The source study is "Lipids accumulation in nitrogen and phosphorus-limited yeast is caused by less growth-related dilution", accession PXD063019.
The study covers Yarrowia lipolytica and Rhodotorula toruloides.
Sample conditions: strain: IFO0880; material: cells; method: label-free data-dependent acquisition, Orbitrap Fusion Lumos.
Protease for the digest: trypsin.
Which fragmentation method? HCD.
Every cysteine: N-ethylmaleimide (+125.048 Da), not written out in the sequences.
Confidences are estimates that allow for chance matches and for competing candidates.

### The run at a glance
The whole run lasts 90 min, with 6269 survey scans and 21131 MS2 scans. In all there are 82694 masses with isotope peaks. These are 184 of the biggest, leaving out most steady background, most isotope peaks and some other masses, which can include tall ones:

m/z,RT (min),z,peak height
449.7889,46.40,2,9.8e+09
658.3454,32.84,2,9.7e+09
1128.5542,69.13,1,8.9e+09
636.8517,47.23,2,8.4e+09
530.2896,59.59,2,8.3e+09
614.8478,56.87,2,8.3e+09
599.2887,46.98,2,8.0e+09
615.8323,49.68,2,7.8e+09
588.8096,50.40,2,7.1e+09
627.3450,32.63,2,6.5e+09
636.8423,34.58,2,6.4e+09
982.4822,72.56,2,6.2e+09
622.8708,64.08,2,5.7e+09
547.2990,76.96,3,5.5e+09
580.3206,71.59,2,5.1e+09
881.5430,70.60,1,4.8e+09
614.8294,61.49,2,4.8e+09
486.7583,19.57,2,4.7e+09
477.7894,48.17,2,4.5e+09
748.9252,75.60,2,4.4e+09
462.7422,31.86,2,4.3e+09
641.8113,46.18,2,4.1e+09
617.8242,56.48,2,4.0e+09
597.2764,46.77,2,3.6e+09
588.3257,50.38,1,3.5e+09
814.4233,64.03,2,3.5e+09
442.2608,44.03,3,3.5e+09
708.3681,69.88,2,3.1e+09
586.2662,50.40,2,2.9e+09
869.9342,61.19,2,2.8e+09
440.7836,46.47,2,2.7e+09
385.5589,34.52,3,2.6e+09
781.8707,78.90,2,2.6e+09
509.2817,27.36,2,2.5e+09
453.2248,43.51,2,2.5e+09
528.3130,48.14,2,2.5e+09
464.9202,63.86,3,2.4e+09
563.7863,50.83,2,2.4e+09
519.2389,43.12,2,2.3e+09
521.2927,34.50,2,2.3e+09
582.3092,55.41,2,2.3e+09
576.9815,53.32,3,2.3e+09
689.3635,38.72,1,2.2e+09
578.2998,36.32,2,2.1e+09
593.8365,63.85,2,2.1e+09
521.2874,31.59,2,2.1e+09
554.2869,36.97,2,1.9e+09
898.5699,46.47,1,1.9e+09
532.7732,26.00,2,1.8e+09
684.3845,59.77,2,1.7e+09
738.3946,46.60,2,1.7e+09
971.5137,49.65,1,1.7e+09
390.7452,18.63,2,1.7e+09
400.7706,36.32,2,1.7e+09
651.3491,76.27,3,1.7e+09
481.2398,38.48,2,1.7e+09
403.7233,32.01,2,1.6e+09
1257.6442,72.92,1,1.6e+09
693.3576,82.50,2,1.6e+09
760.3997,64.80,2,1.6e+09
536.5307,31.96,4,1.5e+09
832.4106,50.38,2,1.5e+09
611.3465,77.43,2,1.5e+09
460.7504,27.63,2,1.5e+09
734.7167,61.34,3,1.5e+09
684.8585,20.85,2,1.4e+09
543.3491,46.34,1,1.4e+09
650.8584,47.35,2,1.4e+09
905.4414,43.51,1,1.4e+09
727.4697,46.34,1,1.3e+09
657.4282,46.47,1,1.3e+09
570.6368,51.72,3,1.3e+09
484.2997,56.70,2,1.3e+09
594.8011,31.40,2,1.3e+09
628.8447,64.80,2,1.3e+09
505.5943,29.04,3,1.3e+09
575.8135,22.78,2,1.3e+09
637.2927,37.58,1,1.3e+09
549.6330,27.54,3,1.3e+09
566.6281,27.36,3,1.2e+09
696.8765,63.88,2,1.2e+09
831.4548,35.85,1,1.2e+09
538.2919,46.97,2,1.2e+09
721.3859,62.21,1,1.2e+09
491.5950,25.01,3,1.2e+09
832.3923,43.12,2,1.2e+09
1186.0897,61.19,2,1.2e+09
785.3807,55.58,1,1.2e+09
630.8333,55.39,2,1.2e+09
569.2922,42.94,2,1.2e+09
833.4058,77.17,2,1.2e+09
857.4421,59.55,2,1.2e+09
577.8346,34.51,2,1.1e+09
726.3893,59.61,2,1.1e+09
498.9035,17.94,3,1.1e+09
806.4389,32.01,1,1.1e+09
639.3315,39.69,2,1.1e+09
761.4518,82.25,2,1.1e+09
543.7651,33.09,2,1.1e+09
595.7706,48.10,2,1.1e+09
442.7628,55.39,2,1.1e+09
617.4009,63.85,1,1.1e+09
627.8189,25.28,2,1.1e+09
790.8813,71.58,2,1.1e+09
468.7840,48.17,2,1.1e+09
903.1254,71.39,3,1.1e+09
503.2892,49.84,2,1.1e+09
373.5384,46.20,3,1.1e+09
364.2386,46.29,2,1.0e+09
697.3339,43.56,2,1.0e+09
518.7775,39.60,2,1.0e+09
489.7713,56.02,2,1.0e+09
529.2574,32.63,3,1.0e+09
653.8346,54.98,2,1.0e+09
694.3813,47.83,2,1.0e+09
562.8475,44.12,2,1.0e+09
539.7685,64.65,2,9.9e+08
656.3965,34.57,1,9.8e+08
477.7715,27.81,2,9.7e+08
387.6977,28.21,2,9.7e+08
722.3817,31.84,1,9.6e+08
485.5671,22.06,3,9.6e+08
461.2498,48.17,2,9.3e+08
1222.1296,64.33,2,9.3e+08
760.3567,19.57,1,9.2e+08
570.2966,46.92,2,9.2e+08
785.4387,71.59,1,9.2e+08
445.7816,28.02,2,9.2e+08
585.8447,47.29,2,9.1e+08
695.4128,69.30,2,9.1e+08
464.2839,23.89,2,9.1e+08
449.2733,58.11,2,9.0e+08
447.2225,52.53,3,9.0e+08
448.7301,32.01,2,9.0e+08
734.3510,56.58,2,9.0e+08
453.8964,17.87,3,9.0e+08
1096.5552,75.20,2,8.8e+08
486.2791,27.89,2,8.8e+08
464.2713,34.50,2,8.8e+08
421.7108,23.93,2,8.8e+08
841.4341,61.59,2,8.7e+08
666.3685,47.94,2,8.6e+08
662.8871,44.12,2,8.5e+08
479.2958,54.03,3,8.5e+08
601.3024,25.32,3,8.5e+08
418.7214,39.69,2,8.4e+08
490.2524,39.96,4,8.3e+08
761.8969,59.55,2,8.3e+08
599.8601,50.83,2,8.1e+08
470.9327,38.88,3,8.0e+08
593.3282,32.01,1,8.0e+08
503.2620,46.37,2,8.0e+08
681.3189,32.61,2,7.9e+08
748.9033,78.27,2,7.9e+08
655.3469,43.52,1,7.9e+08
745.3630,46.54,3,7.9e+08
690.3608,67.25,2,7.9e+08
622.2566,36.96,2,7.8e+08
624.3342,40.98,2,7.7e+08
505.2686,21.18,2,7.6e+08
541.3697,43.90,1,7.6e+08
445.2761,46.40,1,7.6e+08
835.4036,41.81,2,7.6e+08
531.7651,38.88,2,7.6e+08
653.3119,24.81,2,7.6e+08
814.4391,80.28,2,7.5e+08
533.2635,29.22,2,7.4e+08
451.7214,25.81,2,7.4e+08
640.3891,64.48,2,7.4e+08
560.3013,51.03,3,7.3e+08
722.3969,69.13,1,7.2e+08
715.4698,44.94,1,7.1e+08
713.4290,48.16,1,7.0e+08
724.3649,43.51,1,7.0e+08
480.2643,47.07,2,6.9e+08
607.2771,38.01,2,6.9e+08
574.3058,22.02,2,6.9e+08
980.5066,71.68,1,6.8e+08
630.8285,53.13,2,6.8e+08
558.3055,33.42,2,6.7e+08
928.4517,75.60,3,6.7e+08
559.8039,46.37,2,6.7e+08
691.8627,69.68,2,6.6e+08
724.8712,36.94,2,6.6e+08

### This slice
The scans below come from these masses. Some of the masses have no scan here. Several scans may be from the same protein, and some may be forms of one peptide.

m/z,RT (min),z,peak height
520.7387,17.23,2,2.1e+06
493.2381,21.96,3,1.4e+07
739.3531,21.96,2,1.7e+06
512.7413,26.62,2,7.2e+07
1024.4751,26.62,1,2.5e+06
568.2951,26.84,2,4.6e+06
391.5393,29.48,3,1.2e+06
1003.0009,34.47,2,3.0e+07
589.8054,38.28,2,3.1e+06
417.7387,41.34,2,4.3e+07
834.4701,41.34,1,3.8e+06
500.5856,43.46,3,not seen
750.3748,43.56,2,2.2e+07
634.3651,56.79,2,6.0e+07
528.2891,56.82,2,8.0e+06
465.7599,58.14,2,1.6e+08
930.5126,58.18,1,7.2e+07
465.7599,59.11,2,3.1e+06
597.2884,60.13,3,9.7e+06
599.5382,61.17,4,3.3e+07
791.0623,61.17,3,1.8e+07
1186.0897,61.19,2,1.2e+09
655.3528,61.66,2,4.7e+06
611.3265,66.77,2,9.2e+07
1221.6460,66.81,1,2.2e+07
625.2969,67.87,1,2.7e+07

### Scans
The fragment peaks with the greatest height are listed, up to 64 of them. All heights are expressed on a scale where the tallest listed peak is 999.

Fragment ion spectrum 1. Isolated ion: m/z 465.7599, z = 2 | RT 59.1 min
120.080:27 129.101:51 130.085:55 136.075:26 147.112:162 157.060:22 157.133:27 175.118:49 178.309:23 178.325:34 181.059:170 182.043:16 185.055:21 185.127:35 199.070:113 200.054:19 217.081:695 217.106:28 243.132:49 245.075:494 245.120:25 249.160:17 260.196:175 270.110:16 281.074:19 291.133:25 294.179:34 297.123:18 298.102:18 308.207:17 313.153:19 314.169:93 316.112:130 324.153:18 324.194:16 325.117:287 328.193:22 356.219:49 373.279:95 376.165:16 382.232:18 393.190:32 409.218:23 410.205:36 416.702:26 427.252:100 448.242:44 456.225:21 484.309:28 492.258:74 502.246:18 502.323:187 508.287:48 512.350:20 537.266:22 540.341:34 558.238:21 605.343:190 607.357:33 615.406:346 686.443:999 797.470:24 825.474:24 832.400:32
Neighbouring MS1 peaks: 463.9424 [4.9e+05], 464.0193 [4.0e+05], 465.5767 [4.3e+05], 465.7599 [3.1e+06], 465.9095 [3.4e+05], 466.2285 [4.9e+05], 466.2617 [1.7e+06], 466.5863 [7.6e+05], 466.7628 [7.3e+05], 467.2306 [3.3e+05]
Interpretation: DEALEILK [99%]
Protein: Peptidyl-prolyl cis-trans isomerase (AAT19DRAFT_16575, A0A2T0A3R7)
Interpreted peaks: y1-18 129.101, y1-17 130.085, y1 147.112, int. AL-28 157.133, int. AL 185.127, a2 217.081, int. LE 243.132, b2 245.075, y2 260.196, b3-18 298.102, y5^2 308.207, int. EAL 314.169, b3 316.112, int. LEI 356.219, y3 373.279, int. ALEI 427.252, y4-18 484.309, y4 502.323, b5 558.238, y5 615.406, y6 686.443, y7-18 797.470

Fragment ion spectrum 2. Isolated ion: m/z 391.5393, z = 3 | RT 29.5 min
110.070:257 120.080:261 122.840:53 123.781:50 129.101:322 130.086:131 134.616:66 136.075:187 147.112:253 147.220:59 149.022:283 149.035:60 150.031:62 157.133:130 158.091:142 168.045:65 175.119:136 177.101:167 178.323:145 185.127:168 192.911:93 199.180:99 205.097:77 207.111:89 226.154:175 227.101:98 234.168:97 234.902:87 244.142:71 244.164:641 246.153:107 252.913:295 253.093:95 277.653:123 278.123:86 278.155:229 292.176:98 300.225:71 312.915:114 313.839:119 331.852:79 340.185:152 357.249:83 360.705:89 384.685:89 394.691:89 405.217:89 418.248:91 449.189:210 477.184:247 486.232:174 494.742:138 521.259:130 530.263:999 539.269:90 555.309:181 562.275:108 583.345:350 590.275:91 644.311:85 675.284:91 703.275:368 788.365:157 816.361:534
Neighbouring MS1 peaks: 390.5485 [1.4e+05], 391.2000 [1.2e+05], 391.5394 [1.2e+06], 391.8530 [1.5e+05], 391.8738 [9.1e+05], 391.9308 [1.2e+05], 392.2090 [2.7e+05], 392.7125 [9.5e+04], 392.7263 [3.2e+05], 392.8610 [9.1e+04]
Interpretation: IAH[+15.9949]DHPELPK [65%]; alternatively IAHDH[+15.9949]PELPK [10%]
Protein: Glycylpeptide N-tetradecanoyltransferase (AAT19DRAFT_15158, A0A2T0A6E8), if the peptide is right
Interpreted peaks (best match): immonium H 110.070, y1-18 129.101, y1-17 130.086, y1 147.112, a2 157.133, b2 185.127, y2-18 226.154, int. PE 227.101, y2 244.164, int. DH 253.093, y5^2 292.176, int. PEL 340.185, y3 357.249, y6^2 360.705, int. AH[+15.9949]DH 477.184, y8-17^2 486.232, y8^2 494.742, y9-18^2 521.259, y9^2 530.263, a5 562.275, y5 583.345, b5 590.275, a7 788.365, b7 816.361

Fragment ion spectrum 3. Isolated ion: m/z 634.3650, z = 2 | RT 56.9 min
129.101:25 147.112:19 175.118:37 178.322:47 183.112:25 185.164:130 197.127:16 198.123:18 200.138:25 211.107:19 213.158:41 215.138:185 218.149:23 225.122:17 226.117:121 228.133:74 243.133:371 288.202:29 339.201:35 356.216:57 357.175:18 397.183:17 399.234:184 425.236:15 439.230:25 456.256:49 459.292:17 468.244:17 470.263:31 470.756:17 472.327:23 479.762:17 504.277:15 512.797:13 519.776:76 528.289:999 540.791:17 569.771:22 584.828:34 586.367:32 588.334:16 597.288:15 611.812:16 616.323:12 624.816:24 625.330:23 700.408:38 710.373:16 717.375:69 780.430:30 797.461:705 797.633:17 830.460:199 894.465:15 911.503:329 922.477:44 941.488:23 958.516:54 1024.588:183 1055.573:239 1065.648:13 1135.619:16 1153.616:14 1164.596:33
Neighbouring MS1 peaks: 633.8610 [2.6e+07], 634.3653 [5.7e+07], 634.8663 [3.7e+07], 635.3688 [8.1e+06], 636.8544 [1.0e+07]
Interpretation: VLPQLEEIQAK [99%]
Protein: signal-recognition-particle GTPase (FGENESH: predicted gene_3.628, A0A0K3CGN9)
Interpreted peaks: y1-18 129.101, y1 147.112, a2 185.164, y2-18 200.138, b2 213.158, y2 218.149, int. LPQ 339.201, y4 459.292, int. PQLE 468.244, y8-18^2 470.756, y8^2 479.762, y9-17^2 519.776, y9^2 528.289, y10^2 584.828, y5 588.334, int. PQLEE 597.288, int. PQLEEI 710.373, y6 717.375, y7 830.460, y8-17 941.488, y8 958.516, y9 1055.573

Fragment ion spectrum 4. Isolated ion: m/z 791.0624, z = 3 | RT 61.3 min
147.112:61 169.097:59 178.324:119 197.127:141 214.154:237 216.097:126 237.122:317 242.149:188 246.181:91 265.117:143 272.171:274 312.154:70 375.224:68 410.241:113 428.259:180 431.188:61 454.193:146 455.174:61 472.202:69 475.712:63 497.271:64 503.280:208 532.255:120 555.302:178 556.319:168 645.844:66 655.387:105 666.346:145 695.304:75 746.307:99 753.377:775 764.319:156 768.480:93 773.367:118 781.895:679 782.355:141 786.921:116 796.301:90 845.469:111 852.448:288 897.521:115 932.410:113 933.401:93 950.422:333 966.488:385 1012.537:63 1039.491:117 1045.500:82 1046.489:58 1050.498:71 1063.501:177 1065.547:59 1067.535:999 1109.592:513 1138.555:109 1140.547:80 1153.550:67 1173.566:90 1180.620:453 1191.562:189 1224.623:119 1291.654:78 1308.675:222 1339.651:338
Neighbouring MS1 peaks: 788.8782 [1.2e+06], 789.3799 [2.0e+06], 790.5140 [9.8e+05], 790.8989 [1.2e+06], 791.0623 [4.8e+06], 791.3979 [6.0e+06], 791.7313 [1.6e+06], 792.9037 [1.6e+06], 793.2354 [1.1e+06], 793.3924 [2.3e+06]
Interpretation: TYSQNTSPAIQITNVSYGAEVK [99%]
Protein: FK506-binding protein (FGENESH: predicted gene_3.656, A0A0K3C9D8)
Interpreted peaks: y1 147.112, int. PA 169.097, int. IQ-28 214.154, int. SQ 216.097, a2 237.122, int. IQ 242.149, y2 246.181, b2 265.117, y3 375.224, int. PAIQ 410.241, int. SQNT 431.188, y5 503.280, y12-18^2 645.844, y6 666.346, b6 695.304, y7 753.377, b7-18 764.319, y15-17^2 786.921, y8 852.448, b9-18 932.410, b9-17 933.401, b9 950.422, y9 966.488, b10-18 1045.500, b10-17 1046.489, y10-17 1050.498, b10 1063.501, y10 1067.535, b11-18 1173.566, y11 1180.620, b11 1191.562, y12-17 1291.654, y12 1308.675

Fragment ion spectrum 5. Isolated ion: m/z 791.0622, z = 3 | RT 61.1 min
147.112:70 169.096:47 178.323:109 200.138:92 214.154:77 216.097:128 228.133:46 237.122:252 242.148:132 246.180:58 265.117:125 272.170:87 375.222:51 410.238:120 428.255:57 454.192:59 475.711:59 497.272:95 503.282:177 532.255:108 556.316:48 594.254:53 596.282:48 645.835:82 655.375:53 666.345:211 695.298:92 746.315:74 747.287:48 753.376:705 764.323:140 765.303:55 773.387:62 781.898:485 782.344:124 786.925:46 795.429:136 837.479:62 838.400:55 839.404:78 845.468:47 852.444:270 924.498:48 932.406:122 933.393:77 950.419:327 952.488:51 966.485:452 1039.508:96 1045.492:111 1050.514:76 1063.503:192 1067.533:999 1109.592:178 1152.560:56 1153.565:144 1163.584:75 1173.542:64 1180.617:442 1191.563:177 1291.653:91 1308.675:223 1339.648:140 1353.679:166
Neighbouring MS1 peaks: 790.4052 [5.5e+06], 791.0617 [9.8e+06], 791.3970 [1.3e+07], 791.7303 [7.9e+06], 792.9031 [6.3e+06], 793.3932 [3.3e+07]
The same precursor as scan 4 and at about the same time. Shared peaks include that scan's y5, y6, y7, y8, y9, y10, y11 and y12.
Interpretation: TYSQNTSPAIQITNVSYGAEVK [99%]
Protein: FK506-binding protein (FGENESH: predicted gene_3.656, A0A0K3C9D8)
Interpreted peaks: y1 147.112, int. PA 169.096, int. IQ-28 214.154, int. SQ 216.097, a2 237.122, int. IQ 242.148, y2 246.180, b2 265.117, y3 375.222, int. PAIQ 410.238, y5 503.282, b5 594.254, y12-18^2 645.835, y6 666.345, b6 695.298, y7 753.376, b7-18 764.323, b7-17 765.303, y15^2 795.429, y8 852.444, b9-18 932.406, b9-17 933.393, b9 950.419, y9 966.485, b10-18 1045.492, y10-17 1050.514, b10 1063.503, y10 1067.533, y11-17 1163.584, b11-18 1173.542, y11 1180.617, b11 1191.563, y12-17 1291.653, y12 1308.675

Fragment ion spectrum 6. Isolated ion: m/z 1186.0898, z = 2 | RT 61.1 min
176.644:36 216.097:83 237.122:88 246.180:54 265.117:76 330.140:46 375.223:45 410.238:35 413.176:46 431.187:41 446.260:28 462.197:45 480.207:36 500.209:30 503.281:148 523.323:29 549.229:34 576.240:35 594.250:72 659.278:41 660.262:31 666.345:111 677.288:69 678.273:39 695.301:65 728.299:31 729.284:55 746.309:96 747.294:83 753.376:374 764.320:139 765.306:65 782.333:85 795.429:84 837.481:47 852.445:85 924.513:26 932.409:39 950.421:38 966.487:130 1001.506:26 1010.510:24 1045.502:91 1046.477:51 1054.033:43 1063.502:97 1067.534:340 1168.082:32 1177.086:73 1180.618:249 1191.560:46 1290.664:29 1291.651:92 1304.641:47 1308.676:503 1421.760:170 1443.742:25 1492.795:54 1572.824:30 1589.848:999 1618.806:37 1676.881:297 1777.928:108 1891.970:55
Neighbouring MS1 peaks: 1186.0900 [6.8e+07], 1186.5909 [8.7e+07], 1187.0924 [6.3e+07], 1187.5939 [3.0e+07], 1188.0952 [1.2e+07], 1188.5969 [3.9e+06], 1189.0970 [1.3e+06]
The same neutral mass as scan 5, in a different charge state and at about the same time. The peaks in common include scan 5's y6, y7, y8, y9, y10, y11, y12 and y15^2.
Interpretation: TYSQNTSPAIQITNVSYGAEVK [99%]
Protein: FK506-binding protein (FGENESH: predicted gene_3.656, A0A0K3C9D8)
Interpreted peaks: int. SQ 216.097, a2 237.122, y2 246.180, b2 265.117, int. SQN 330.140, y3 375.223, int. PAIQ 410.238, int. SQNT 431.187, y4 446.260, b4-18 462.197, b4 480.207, y5 503.281, int. PAIQI 523.323, b5-18 576.240, b5 594.250, y6 666.345, b6-18 677.288, b6-17 678.273, b6 695.301, y7 753.376, b7-18 764.320, b7-17 765.306, b7 782.333, y15^2 795.429, y8 852.445, b9-18 932.409, b9 950.421, y9 966.487, y19-18^2 1001.506, y19^2 1010.510, b10-17 1046.477, y20^2 1054.033, b10 1063.502, y10 1067.534, parent-18^2 1177.086, y11 1180.618, b11 1191.560, y12-18 1290.664, y12-17 1291.651, b12 1304.641, y12 1308.676, y13 1421.760, y14 1492.795, y15-17 1572.824, y15 1589.848, b15 1618.806, y16 1676.881, y17 1777.928, y18 1891.970

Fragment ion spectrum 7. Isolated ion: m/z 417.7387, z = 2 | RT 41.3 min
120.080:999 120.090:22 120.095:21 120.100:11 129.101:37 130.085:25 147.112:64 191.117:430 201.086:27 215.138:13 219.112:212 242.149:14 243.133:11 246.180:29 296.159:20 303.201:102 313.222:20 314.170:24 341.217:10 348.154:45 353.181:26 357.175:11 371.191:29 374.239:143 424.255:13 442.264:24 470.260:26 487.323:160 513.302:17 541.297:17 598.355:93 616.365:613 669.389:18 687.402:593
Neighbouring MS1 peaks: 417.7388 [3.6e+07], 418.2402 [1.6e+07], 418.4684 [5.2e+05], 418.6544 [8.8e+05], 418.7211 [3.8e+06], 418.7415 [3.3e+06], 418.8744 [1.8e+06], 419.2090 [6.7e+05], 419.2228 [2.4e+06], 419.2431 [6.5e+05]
Interpretation: FAELAGVK [99%]
Protein: phosphopyruvate hydratase (AAT19DRAFT_9037, A0A2T0AIZ8)
Interpreted peaks: immonium F 120.080, y1-18 129.101, y1-17 130.085, y1 147.112, a2 191.117, int. AE 201.086, int. EL-28 215.138, b2 219.112, int. LAG 242.149, int. EL 243.133, y2 246.180, int. AEL-18 296.159, y3 303.201, int. AEL 314.170, int. LAGV 341.217, b3 348.154, int. ELAG 371.191, y4 374.239, y5 487.323, y6-18 598.355, y6 616.365, y7-18 669.389, y7 687.402

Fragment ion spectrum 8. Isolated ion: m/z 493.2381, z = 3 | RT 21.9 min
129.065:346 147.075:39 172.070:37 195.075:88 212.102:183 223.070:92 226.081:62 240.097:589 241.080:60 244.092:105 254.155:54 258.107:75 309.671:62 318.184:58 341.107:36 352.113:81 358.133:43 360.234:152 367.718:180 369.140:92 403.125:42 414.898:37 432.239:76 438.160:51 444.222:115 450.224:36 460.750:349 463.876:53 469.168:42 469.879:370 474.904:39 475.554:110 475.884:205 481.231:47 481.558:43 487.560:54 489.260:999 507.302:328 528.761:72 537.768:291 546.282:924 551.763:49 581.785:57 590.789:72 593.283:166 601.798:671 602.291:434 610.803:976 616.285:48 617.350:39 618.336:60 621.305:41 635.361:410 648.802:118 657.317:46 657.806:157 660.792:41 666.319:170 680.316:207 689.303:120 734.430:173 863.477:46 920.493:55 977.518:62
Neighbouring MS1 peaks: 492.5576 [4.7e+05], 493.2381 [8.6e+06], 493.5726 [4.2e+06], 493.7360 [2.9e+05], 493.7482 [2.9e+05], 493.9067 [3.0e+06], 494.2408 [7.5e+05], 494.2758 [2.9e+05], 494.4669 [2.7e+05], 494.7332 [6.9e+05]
Interpretation: EQENGGEVQFGRK [99%]
Protein: Pyridoxal phosphate-dependent transferase (FGENESH: predicted gene_15.60, A0A0K3CPL2)
Interpreted peaks: int. NG 172.070, int. EN-18 226.081, b2-18 240.097, b2-17 241.080, int. EN 244.092, y4^2 254.155, b2 258.107, y5-17^2 309.671, y5^2 318.184, int. ENGG 358.133, y3 360.234, y6^2 367.718, b3-18 369.140, y7^2 432.239, y12^3 450.224, y8^2 460.750, parent-17^3 487.560, y9^2 489.260, y4 507.302, y10-17^2 537.768, y10^2 546.282, y11-18^2 601.798, y11-17^2 602.291, y11^2 610.803, y5-17 618.336, y5 635.361, y12-17^2 666.319, y6 734.430, y7 863.477, y8 920.493, y9 977.518

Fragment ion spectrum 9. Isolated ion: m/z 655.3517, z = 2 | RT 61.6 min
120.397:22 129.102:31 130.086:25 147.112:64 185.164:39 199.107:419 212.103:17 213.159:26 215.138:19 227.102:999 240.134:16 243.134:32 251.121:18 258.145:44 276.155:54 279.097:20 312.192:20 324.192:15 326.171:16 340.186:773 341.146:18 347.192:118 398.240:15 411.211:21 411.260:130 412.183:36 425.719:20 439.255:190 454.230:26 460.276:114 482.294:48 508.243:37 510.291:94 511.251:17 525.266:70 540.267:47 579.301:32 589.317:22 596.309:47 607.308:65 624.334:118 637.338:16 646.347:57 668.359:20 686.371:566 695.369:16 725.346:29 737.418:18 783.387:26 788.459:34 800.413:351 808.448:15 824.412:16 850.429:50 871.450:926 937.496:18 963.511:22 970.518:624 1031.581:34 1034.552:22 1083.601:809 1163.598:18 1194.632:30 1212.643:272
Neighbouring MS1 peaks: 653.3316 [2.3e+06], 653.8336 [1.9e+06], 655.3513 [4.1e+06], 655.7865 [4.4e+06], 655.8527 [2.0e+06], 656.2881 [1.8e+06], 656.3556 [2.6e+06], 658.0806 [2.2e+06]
Interpretation: TPTPLSPATPAEK [40%]; alternatively PTTPLSPATPAEK [5%]
Protein: DUF1479-domain-containing protein (AAT19DRAFT_11023, A0A2S9ZYM9), if the peptide is right
Interpreted peaks (best match): y1-18 129.102, y1-17 130.086, y1 147.112, b2 199.107, y2-18 258.145, y2 276.155, y3 347.192, a5 482.294, b5 510.291, parent-18^2 646.347, y7-18 695.369, y8-17 783.387, y8 800.413, b10 963.511, b11 1034.552, b12 1163.598

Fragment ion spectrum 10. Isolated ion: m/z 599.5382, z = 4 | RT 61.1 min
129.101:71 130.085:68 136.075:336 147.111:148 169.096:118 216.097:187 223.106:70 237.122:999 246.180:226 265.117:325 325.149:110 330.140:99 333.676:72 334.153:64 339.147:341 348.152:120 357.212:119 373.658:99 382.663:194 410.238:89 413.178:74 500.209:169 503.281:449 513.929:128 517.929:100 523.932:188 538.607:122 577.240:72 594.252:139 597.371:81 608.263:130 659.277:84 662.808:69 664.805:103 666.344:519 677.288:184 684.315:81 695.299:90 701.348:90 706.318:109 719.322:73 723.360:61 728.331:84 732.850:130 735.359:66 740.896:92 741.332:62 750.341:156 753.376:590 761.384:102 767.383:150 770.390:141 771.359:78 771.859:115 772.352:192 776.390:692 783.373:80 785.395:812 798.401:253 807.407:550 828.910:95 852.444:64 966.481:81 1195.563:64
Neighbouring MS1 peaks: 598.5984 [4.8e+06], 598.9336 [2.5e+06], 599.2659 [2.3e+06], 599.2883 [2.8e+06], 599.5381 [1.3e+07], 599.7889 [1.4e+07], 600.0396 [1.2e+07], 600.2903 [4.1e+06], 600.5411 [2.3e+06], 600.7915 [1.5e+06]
Interpretation: no confident match

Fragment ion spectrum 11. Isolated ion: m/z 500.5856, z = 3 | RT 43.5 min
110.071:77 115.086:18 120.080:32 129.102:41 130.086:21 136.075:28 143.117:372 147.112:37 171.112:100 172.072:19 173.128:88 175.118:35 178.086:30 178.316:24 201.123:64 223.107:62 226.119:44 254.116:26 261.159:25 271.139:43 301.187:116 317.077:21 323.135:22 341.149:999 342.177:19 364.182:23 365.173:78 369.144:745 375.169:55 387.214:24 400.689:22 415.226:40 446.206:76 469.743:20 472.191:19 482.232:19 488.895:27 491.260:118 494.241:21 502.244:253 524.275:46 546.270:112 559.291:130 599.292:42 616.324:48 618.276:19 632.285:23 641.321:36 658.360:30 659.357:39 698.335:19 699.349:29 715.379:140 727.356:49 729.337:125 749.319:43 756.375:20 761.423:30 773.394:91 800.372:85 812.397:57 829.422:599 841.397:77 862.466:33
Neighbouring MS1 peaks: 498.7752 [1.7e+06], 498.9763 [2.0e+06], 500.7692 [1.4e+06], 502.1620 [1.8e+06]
Interpretation: RVMDPQNIMNPGK [99%]
Protein: D-lactate dehydrogenase (cytochrome) (AAT19DRAFT_13328, A0A2T0AE67)
Interpreted peaks: b2-17^2 120.080, y1-18 129.102, y1-17 130.086, y1 147.112, y3 301.187, b6^2 364.182, b3 387.214, y4 415.226, b4 502.244, y5 546.270, b5 599.292, y6 659.357, b6 727.356, y7-17 756.375, y7 773.394, b7 841.397

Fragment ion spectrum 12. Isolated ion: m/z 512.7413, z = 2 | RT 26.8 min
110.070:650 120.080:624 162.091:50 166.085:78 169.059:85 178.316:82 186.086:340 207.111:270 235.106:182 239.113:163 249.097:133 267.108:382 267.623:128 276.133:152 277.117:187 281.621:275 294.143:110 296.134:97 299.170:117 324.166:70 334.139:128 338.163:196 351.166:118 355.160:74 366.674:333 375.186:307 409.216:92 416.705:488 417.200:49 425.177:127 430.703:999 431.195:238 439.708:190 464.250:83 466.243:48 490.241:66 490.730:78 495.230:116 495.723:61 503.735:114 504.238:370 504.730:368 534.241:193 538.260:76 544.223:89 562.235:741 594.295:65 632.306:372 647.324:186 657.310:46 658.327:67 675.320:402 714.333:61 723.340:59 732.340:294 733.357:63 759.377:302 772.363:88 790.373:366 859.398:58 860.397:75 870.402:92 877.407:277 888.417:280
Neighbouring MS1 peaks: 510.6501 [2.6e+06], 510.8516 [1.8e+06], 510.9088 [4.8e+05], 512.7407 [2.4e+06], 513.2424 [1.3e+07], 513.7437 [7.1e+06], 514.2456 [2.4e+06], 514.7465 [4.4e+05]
Interpretation: FSGTPEQMK [98%]
Protein: D-lactate dehydrogenase (cytochrome) (AAT19DRAFT_13328, A0A2T0AE67)
Interpreted peaks: immonium F 120.080, a2 207.111, b2 235.106, int. PEQ 355.160, parent-18^2 503.735, y5 632.306, y6 733.357, y7-18 772.363, y7 790.373, y8-18 859.398, y8 877.407

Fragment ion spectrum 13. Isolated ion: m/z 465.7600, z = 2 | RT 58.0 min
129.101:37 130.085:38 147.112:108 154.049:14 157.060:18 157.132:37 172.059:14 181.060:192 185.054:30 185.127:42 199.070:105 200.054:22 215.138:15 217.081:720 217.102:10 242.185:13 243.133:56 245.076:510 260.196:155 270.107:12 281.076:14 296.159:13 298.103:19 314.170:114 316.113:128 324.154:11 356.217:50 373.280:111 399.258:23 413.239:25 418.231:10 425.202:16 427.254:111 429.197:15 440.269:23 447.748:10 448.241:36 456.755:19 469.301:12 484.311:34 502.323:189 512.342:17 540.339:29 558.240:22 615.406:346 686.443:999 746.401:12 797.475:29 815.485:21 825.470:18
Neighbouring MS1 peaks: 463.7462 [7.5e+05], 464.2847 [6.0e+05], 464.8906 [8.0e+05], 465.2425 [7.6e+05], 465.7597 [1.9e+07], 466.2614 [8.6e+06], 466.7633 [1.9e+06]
Same precursor as scan 1. Shared peaks include scan 1's b3, b5, y1, y2, y3, y4, y5 and y6.
Interpretation: DEALEILK [99%]
Protein: Peptidyl-prolyl cis-trans isomerase (AAT19DRAFT_16575, A0A2T0A3R7)
Interpreted peaks: y1-18 129.101, y1-17 130.085, y1 147.112, int. AL-28 157.132, int. AL 185.127, int. LE-28 215.138, a2 217.081, y2-18 242.185, int. LE 243.133, b2 245.076, y2 260.196, int. EAL-18 296.159, b3-18 298.103, int. EAL 314.170, b3 316.113, int. LEI 356.217, y3 373.280, int. ALEI 427.254, b4 429.197, parent-18^2 456.755, int. LEIL 469.301, y4-18 484.311, y4 502.323, b5 558.240, y5 615.406, y6 686.443, y7-18 797.475, y7 815.485

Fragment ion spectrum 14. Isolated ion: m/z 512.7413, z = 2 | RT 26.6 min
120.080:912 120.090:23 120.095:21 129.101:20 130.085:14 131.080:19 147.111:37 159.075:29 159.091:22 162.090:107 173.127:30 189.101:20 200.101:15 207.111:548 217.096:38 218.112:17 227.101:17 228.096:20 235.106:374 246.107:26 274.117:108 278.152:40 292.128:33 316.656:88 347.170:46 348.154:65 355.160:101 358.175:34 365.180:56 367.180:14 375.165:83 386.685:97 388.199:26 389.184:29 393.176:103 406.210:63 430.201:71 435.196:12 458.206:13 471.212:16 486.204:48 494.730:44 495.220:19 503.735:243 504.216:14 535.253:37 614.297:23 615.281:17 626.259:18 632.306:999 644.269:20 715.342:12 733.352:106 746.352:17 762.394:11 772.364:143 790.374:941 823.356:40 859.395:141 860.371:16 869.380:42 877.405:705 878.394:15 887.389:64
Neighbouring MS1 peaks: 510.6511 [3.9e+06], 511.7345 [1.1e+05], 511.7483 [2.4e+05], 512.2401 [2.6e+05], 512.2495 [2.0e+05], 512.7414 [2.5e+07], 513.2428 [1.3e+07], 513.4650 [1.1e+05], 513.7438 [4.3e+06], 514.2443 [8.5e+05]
Same precursor as scan 12 and at about the same time. The peaks in common include scan 12's b2, y5, y6, y7 and y8.
Interpretation: FSGTPEQMK [99%]
Protein: D-lactate dehydrogenase (cytochrome) (AAT19DRAFT_13328, A0A2T0AE67)
Interpreted peaks: immonium F 120.080, y1-18 129.101, y1-17 130.085, int. GT-28 131.080, y1 147.111, int. GT 159.075, a2 207.111, b2-18 217.096, int. PE 227.101, int. SGT-18 228.096, b2 235.106, int. SGT 246.107, b3-18 274.117, y2 278.152, b3 292.128, y5^2 316.656, int. PEQ 355.160, y6-18^2 358.175, a4 365.180, y6^2 367.180, b4-18 375.165, y7-18^2 386.685, y3-18 388.199, y3-17 389.184, b4 393.176, y3 406.210, y8-18^2 430.201, int. PEQM 486.204, parent-18^2 503.735, y4 535.253, y5-18 614.297, y5-17 615.281, y5 632.306, y6-18 715.342, y6 733.352, y7-18 772.364, y7 790.374, y8-18 859.395, y8 877.405

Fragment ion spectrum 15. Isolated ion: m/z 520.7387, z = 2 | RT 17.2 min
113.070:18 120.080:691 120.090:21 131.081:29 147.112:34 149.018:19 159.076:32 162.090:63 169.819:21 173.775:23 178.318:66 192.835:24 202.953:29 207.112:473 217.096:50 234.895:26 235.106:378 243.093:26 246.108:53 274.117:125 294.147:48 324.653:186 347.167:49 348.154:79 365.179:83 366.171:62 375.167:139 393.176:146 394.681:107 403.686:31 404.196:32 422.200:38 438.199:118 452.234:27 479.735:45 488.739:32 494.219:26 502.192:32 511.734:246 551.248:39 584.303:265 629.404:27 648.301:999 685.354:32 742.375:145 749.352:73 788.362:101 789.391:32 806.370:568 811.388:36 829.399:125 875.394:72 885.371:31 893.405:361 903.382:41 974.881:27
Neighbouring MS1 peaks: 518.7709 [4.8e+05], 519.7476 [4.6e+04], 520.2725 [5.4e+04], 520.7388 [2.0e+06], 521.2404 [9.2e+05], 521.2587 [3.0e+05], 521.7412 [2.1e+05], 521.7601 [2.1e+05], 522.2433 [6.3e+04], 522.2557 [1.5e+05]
Against scan 12, the neutral mass is about 15.99 Da heavier. Recurring here: scan 12's b2. Shifted by that mass: scan 12's y5 to 648.301, y6 to 749.352, y7 to 806.370, y8 to 893.405.
Interpretation: FSGTPEQM[+15.9949]K [99%]
Protein: D-lactate dehydrogenase (cytochrome) (AAT19DRAFT_13328, A0A2T0AE67)
Interpreted peaks: immonium F 120.080, int. GT-28 131.081, y1 147.112, int. GT 159.076, a2 207.112, b2-18 217.096, b2 235.106, int. SGT 246.108, b3-18 274.117, y2 294.147, y5^2 324.653, a4 365.179, y6-18^2 366.171, b4-18 375.167, b4 393.176, y7-18^2 394.681, y7^2 403.686, y3-18 404.196, y3 422.200, y8-18^2 438.199, parent-64^2 488.739, int. PEQM[+15.9949] 502.192, parent-18^2 511.734, y4 551.248, y5-64 584.303, y5 648.301, y6-64 685.354, y7-64 742.375, y6 749.352, y7-18 788.362, y7 806.370, y8-64 829.399, y8-18 875.394, y8 893.405

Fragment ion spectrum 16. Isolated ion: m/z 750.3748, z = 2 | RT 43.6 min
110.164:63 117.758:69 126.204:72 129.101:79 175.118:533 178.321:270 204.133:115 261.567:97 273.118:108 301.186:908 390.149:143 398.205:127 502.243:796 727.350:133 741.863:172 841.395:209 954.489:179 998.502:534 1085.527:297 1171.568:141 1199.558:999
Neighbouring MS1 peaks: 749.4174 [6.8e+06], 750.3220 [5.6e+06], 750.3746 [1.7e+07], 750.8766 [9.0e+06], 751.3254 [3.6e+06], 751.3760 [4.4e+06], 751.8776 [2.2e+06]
The same neutral mass as scan 11, at another charge and at about the same time. Recurring here: scan 11's b4, b6, b7 and y3.
Interpretation: RVMDPQNIMNPGK [99%]
Protein: D-lactate dehydrogenase (cytochrome) (AAT19DRAFT_13328, A0A2T0AE67)
Interpreted peaks: y1-18 129.101, y2 204.133, y3 301.186, y4-17 398.205, b4 502.243, b6 727.350, parent-17^2 741.863, b7 841.395, b8 954.489, y9 998.502, b9 1085.527, a10 1171.568, b10 1199.558

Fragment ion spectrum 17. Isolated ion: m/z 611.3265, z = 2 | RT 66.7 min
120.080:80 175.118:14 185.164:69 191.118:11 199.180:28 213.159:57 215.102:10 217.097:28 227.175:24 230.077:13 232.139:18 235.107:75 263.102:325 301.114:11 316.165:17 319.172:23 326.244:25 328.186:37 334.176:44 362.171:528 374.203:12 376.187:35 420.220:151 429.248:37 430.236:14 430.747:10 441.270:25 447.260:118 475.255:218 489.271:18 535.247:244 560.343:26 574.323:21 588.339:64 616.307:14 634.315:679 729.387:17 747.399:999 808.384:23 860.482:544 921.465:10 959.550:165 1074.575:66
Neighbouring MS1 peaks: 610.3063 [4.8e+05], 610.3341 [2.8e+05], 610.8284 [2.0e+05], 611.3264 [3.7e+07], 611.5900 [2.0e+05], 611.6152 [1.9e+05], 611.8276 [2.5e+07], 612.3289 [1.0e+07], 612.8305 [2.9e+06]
Interpretation: FDVIIVDTSGR [99%]
Protein: signal-recognition-particle GTPase (FGENESH: predicted gene_3.628, A0A0K3CGN9)
Interpreted peaks: immonium F 120.080, y1 175.118, int. VI-28 185.164, int. II-28 199.180, int. VI 213.159, int. DV 215.102, int. II 227.175, y2 232.139, a2 235.107, b2 263.102, y3 319.172, int. VII 326.244, int. DVI 328.186, a3 334.176, b3 362.171, y7^2 374.203, y4 420.220, y8^2 430.747, int. DVII 441.270, a4 447.260, b4 475.255, y5 535.247, a5 560.343, b5 588.339, y6-18 616.307, y6 634.315, y7-18 729.387, y7 747.399, y8 860.482, y9 959.550, y10 1074.575

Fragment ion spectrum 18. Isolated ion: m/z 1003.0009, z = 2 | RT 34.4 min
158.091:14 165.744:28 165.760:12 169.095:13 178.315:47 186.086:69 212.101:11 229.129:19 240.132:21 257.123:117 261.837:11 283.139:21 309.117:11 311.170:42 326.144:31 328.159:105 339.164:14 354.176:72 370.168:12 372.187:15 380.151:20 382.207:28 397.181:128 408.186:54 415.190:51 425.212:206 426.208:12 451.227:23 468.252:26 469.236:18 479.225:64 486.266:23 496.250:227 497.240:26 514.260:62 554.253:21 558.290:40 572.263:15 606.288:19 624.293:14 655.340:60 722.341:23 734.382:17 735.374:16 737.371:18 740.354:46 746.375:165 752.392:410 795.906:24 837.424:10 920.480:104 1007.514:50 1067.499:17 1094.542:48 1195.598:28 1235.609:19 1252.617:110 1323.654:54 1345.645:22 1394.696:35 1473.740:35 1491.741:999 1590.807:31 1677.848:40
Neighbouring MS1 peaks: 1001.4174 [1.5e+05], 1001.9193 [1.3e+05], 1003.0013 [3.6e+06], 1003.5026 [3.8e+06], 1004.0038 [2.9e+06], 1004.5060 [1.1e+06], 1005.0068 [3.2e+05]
Interpretation: NAAASVPAAGTSSPAPPPAQDK [99%]
Protein: Glycylpeptide N-tetradecanoyltransferase (AAT19DRAFT_15158, A0A2T0A6E8)
Interpreted peaks: a2 158.091, int. PA 169.095, b2 186.086, a3 229.129, int. PAA 240.132, b3 257.123, b4 328.159, y3-18 372.187, b5-18 397.181, b5 415.190, a6 486.266, b6-18 496.250, b6-17 497.240, b6 514.260, y5 558.290, int. PPPAQD 606.288, y6 655.340, y7-18 734.382, b9-18 735.374, y16-18^2 737.371, y16^2 746.375, y7 752.392, y17^2 795.906, y9 920.480, y10 1007.514, b13-18 1067.499, y11 1094.542, y12 1195.598, b15-18 1235.609, y13 1252.617, y14 1323.654, y15 1394.696, y16-18 1473.740, y16 1491.741, y17 1590.807, y18 1677.848

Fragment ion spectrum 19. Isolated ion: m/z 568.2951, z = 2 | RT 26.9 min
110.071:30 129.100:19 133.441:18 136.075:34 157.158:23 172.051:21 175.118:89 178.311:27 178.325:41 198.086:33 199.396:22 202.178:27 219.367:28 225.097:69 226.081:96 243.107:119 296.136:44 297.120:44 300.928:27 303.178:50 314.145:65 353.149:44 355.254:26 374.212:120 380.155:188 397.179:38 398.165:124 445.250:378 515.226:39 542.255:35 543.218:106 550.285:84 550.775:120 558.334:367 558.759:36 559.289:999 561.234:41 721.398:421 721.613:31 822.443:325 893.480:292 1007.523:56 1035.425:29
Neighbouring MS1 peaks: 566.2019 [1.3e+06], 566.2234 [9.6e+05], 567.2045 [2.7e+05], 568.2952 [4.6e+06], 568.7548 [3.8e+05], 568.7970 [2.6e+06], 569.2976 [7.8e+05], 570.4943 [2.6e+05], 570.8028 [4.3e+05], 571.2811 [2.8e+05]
Interpretation: QNATYLAAQR [99%]
Protein: DUF1479-domain-containing protein (AAT19DRAFT_11023, A0A2S9ZYM9)
Interpreted peaks: immonium Y 136.075, y1 175.118, b2-18 225.097, b2-17 226.081, b2 243.107, b3-18 296.136, b3-17 297.120, y2 303.178, b3 314.145, y3 374.212, b4-18 397.179, b4-17 398.165, y4 445.250, y5 558.334, parent-18^2 559.289, b5-17 561.234, y6 721.398, y7 822.443, y8 893.480, y9 1007.523

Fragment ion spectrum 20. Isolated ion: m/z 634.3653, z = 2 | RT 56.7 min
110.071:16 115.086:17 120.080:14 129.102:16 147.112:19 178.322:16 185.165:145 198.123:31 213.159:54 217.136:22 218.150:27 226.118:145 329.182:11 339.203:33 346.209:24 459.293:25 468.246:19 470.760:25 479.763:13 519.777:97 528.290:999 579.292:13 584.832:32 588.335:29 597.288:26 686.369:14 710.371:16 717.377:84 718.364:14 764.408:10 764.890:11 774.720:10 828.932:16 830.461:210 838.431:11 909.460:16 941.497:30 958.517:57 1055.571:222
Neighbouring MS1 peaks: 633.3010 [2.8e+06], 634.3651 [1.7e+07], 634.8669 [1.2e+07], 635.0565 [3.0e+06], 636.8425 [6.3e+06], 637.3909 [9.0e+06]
The same precursor as scan 3 and at about the same time. Shared peaks include that scan's y5, y6, y7, y8, y8^2, y9, y9^2 and y10^2.
Interpretation: VLPQLEEIQAK [99%]
Protein: signal-recognition-particle GTPase (FGENESH: predicted gene_3.628, A0A0K3CGN9)
Interpreted peaks: y1-18 129.102, y1 147.112, a2 185.165, int. PQ-28 198.123, b2 213.159, y2 218.150, int. PQ 226.118, y3-17 329.182, int. LPQ 339.203, y3 346.209, y4 459.293, int. PQLE 468.246, y8-18^2 470.760, y8^2 479.763, y9-17^2 519.777, y9^2 528.290, y10^2 584.832, y5 588.335, int. PQLEE 597.288, int. PQLEEI 710.371, y6 717.377, y7 830.461, y8-17 941.497, y8 958.517, y9 1055.571

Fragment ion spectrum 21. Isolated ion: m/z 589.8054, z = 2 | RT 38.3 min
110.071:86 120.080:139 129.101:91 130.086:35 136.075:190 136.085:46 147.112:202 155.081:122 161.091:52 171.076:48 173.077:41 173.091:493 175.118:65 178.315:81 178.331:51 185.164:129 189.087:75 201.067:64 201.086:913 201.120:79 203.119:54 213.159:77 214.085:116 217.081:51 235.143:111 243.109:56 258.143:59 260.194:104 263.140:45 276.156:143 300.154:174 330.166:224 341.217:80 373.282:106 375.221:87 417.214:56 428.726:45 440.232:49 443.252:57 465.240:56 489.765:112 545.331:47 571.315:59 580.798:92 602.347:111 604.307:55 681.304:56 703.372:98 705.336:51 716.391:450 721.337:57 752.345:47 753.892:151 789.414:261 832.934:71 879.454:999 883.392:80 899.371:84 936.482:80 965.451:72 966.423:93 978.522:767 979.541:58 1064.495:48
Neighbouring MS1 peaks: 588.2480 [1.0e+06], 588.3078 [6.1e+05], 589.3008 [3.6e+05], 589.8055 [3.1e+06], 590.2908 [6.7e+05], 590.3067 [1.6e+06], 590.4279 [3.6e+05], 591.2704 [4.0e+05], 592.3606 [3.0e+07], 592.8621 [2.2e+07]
Interpretation: AEVYNNLVEK [99%]
Protein: phosphopyruvate hydratase (AAT19DRAFT_9037, A0A2T0AIZ8)
Interpreted peaks: y1-18 129.101, y1-17 130.086, immonium Y 136.075, y1 147.112, a2 173.091, int. LV-28 185.164, b2 201.086, int. LV 213.159, int. VY-28 235.143, y2-18 258.143, int. VY 263.140, y2 276.156, b3 300.154, y3 375.221, y7^2 440.232, y8^2 489.765, parent-18^2 580.798, y5 602.347, y6 716.391, y7 879.454, y8 978.522

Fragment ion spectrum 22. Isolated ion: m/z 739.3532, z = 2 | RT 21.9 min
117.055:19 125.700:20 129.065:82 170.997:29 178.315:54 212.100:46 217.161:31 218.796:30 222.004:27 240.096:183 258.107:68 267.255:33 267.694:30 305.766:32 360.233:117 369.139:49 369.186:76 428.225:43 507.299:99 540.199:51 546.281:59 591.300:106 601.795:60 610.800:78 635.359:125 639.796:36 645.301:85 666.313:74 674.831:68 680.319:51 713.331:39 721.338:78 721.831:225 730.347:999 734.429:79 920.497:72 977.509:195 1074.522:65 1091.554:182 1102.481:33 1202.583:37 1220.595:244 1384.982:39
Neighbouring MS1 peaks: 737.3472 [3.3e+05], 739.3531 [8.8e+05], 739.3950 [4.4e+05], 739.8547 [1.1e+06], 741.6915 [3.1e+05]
The same neutral mass as scan 8, in a different charge state and at about the same time. Shared peaks include that scan's y3, y4, y5, y6, y8, y9, y10^2 and y11^2.
Interpretation: EQENGGEVQFGRK [99%]
Protein: Pyridoxal phosphate-dependent transferase (FGENESH: predicted gene_15.60, A0A0K3CPL2)
Interpreted peaks: b2-18 240.096, b2 258.107, y3 360.233, b3-18 369.139, y4 507.299, b5-18 540.199, y10^2 546.281, y11-18^2 601.795, y11^2 610.800, y5 635.359, y12^2 674.831, parent-18^2 730.347, y6 734.429, y8 920.497, y9 977.509, y10-17 1074.522, y10 1091.554, y11-18 1202.583, y11 1220.595

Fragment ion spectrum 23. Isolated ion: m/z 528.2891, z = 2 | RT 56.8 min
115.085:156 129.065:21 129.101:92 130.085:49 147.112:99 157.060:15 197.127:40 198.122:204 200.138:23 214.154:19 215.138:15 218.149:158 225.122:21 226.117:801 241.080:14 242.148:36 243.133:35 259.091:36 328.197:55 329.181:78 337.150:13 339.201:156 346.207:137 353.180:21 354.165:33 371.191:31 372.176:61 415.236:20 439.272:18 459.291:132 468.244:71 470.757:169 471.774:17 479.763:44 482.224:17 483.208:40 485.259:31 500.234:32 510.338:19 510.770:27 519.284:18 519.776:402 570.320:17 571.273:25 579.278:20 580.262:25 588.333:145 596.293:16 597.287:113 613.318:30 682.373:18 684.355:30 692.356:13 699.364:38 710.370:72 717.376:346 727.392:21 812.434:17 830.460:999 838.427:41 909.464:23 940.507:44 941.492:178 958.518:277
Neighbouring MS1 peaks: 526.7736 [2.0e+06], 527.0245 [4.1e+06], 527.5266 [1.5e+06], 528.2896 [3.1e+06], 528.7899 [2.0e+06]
Compared with scan 3, the neutral mass is about 212.15 Da lighter. The two peak together, so the shorter may have broken off the longer in the ion source. Recurring here: that scan's y1, y2, y4, y5, y6, y7, y8 and y8^2.
Interpretation: PQLEEIQAK [99%]
Protein: signal-recognition-particle GTPase (FGENESH: predicted gene_3.628, A0A0K3CGN9)
Interpreted peaks: y1-18 129.101, y1-17 130.085, y1 147.112, a2 198.122, y2-18 200.138, int. QL-28 214.154, int. LE-28 215.138, y2 218.149, int. LE-18 225.122, b2 226.117, int. EE-18 241.080, int. QL 242.148, int. LE 243.133, int. EE 259.091, y3-18 328.197, y3-17 329.181, b3 339.201, y3 346.207, int. QLE-18 353.180, int. LEE-18 354.165, int. QLE 371.191, int. LEE 372.176, y4 459.291, b4 468.244, y8-18^2 470.757, y8^2 479.763, int. LEEI 485.259, int. QLEE 500.234, parent-18^2 519.284, parent-17^2 519.776, y5-18 570.320, b5-18 579.278, b5-17 580.262, y5 588.333, b5 597.287, a6 682.373, b6-18 692.356, y6-18 699.364, b6 710.370, y6 717.376, y7 830.460, b7 838.427, b8 909.464, y8-18 940.507, y8-17 941.492, y8 958.518

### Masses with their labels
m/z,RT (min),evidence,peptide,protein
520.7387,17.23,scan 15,FSGTPEQM[+15.9949]K,D-lactate dehydrogenase (cytochrome) (A0A2T0AE67)
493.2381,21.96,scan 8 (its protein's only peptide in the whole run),EQENGGEVQFGRK,Pyridoxal phosphate-dependent transferase (A0A0K3CPL2) (rests on one peptide)
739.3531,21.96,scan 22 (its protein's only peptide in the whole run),EQENGGEVQFGRK,Pyridoxal phosphate-dependent transferase (A0A0K3CPL2) (rests on one peptide)
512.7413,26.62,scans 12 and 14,FSGTPEQMK,D-lactate dehydrogenase (cytochrome) (A0A2T0AE67)
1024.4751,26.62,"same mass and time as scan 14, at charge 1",FSGTPEQMK,D-lactate dehydrogenase (cytochrome) (A0A2T0AE67)
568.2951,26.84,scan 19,QNATYLAAQR,DUF1479-domain-containing protein (A0A2S9ZYM9)
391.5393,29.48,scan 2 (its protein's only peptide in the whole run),IAH[+15.9949]DHPELPK (uncertain),"Glycylpeptide N-tetradecanoyltransferase (A0A2T0A6E8), if the peptide is right (rests on one peptide)"
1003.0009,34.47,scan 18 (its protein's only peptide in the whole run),NAAASVPAAGTSSPAPPPAQDK,Glycylpeptide N-tetradecanoyltransferase (A0A2T0A6E8) (rests on one peptide)
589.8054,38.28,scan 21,AEVYNNLVEK,phosphopyruvate hydratase (A0A2T0AIZ8)
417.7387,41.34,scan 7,FAELAGVK,phosphopyruvate hydratase (A0A2T0AIZ8)
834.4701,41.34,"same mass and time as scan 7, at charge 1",FAELAGVK,phosphopyruvate hydratase (A0A2T0AIZ8)
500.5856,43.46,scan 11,RVMDPQNIMNPGK,D-lactate dehydrogenase (cytochrome) (A0A2T0AE67)
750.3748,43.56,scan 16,RVMDPQNIMNPGK,D-lactate dehydrogenase (cytochrome) (A0A2T0AE67)
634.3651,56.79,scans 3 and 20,VLPQLEEIQAK,signal-recognition-particle GTPase (A0A0K3CGN9)
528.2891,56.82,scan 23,PQLEEIQAK,signal-recognition-particle GTPase (A0A0K3CGN9)
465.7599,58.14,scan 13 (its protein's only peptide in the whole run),DEALEILK,Peptidyl-prolyl cis-trans isomerase (A0A2T0A3R7) (rests on one peptide)
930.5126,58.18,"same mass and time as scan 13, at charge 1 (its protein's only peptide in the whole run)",DEALEILK,Peptidyl-prolyl cis-trans isomerase (A0A2T0A3R7) (rests on one peptide)
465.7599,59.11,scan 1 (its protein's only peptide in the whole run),DEALEILK,Peptidyl-prolyl cis-trans isomerase (A0A2T0A3R7) (rests on one peptide)
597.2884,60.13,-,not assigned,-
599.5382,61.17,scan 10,not assigned,-
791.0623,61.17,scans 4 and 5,TYSQNTSPAIQITNVSYGAEVK,FK506-binding protein (A0A0K3C9D8)
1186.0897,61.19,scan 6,TYSQNTSPAIQITNVSYGAEVK,FK506-binding protein (A0A0K3C9D8)
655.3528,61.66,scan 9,TPTPLSPATPAEK (only a guess),"DUF1479-domain-containing protein (A0A2S9ZYM9), if the peptide is right"
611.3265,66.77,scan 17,FDVIIVDTSGR,signal-recognition-particle GTPase (A0A0K3CGN9)
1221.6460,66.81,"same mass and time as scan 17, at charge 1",FDVIIVDTSGR,signal-recognition-particle GTPase (A0A0K3CGN9)
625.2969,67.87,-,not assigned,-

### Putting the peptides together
- Scans 3, 17, 20 and 23: 3 peptides of signal-recognition-particle GTPase (FGENESH: predicted gene_3.628, A0A0K3CGN9). These scans cover residues 60-70 and 199-209 of its 612 residues.
- Scans 7 and 21: 2 peptides of phosphopyruvate hydratase (AAT19DRAFT_9037, A0A2T0AIZ8). These scans cover residues 161-168 and 306-315 of its 473 residues.
- Scans 11, 12, 14, 15 and 16: 2 peptides of D-lactate dehydrogenase (cytochrome) (AAT19DRAFT_13328, A0A2T0AE67). These scans cover residues 407-415 and 570-582 of its 593 residues.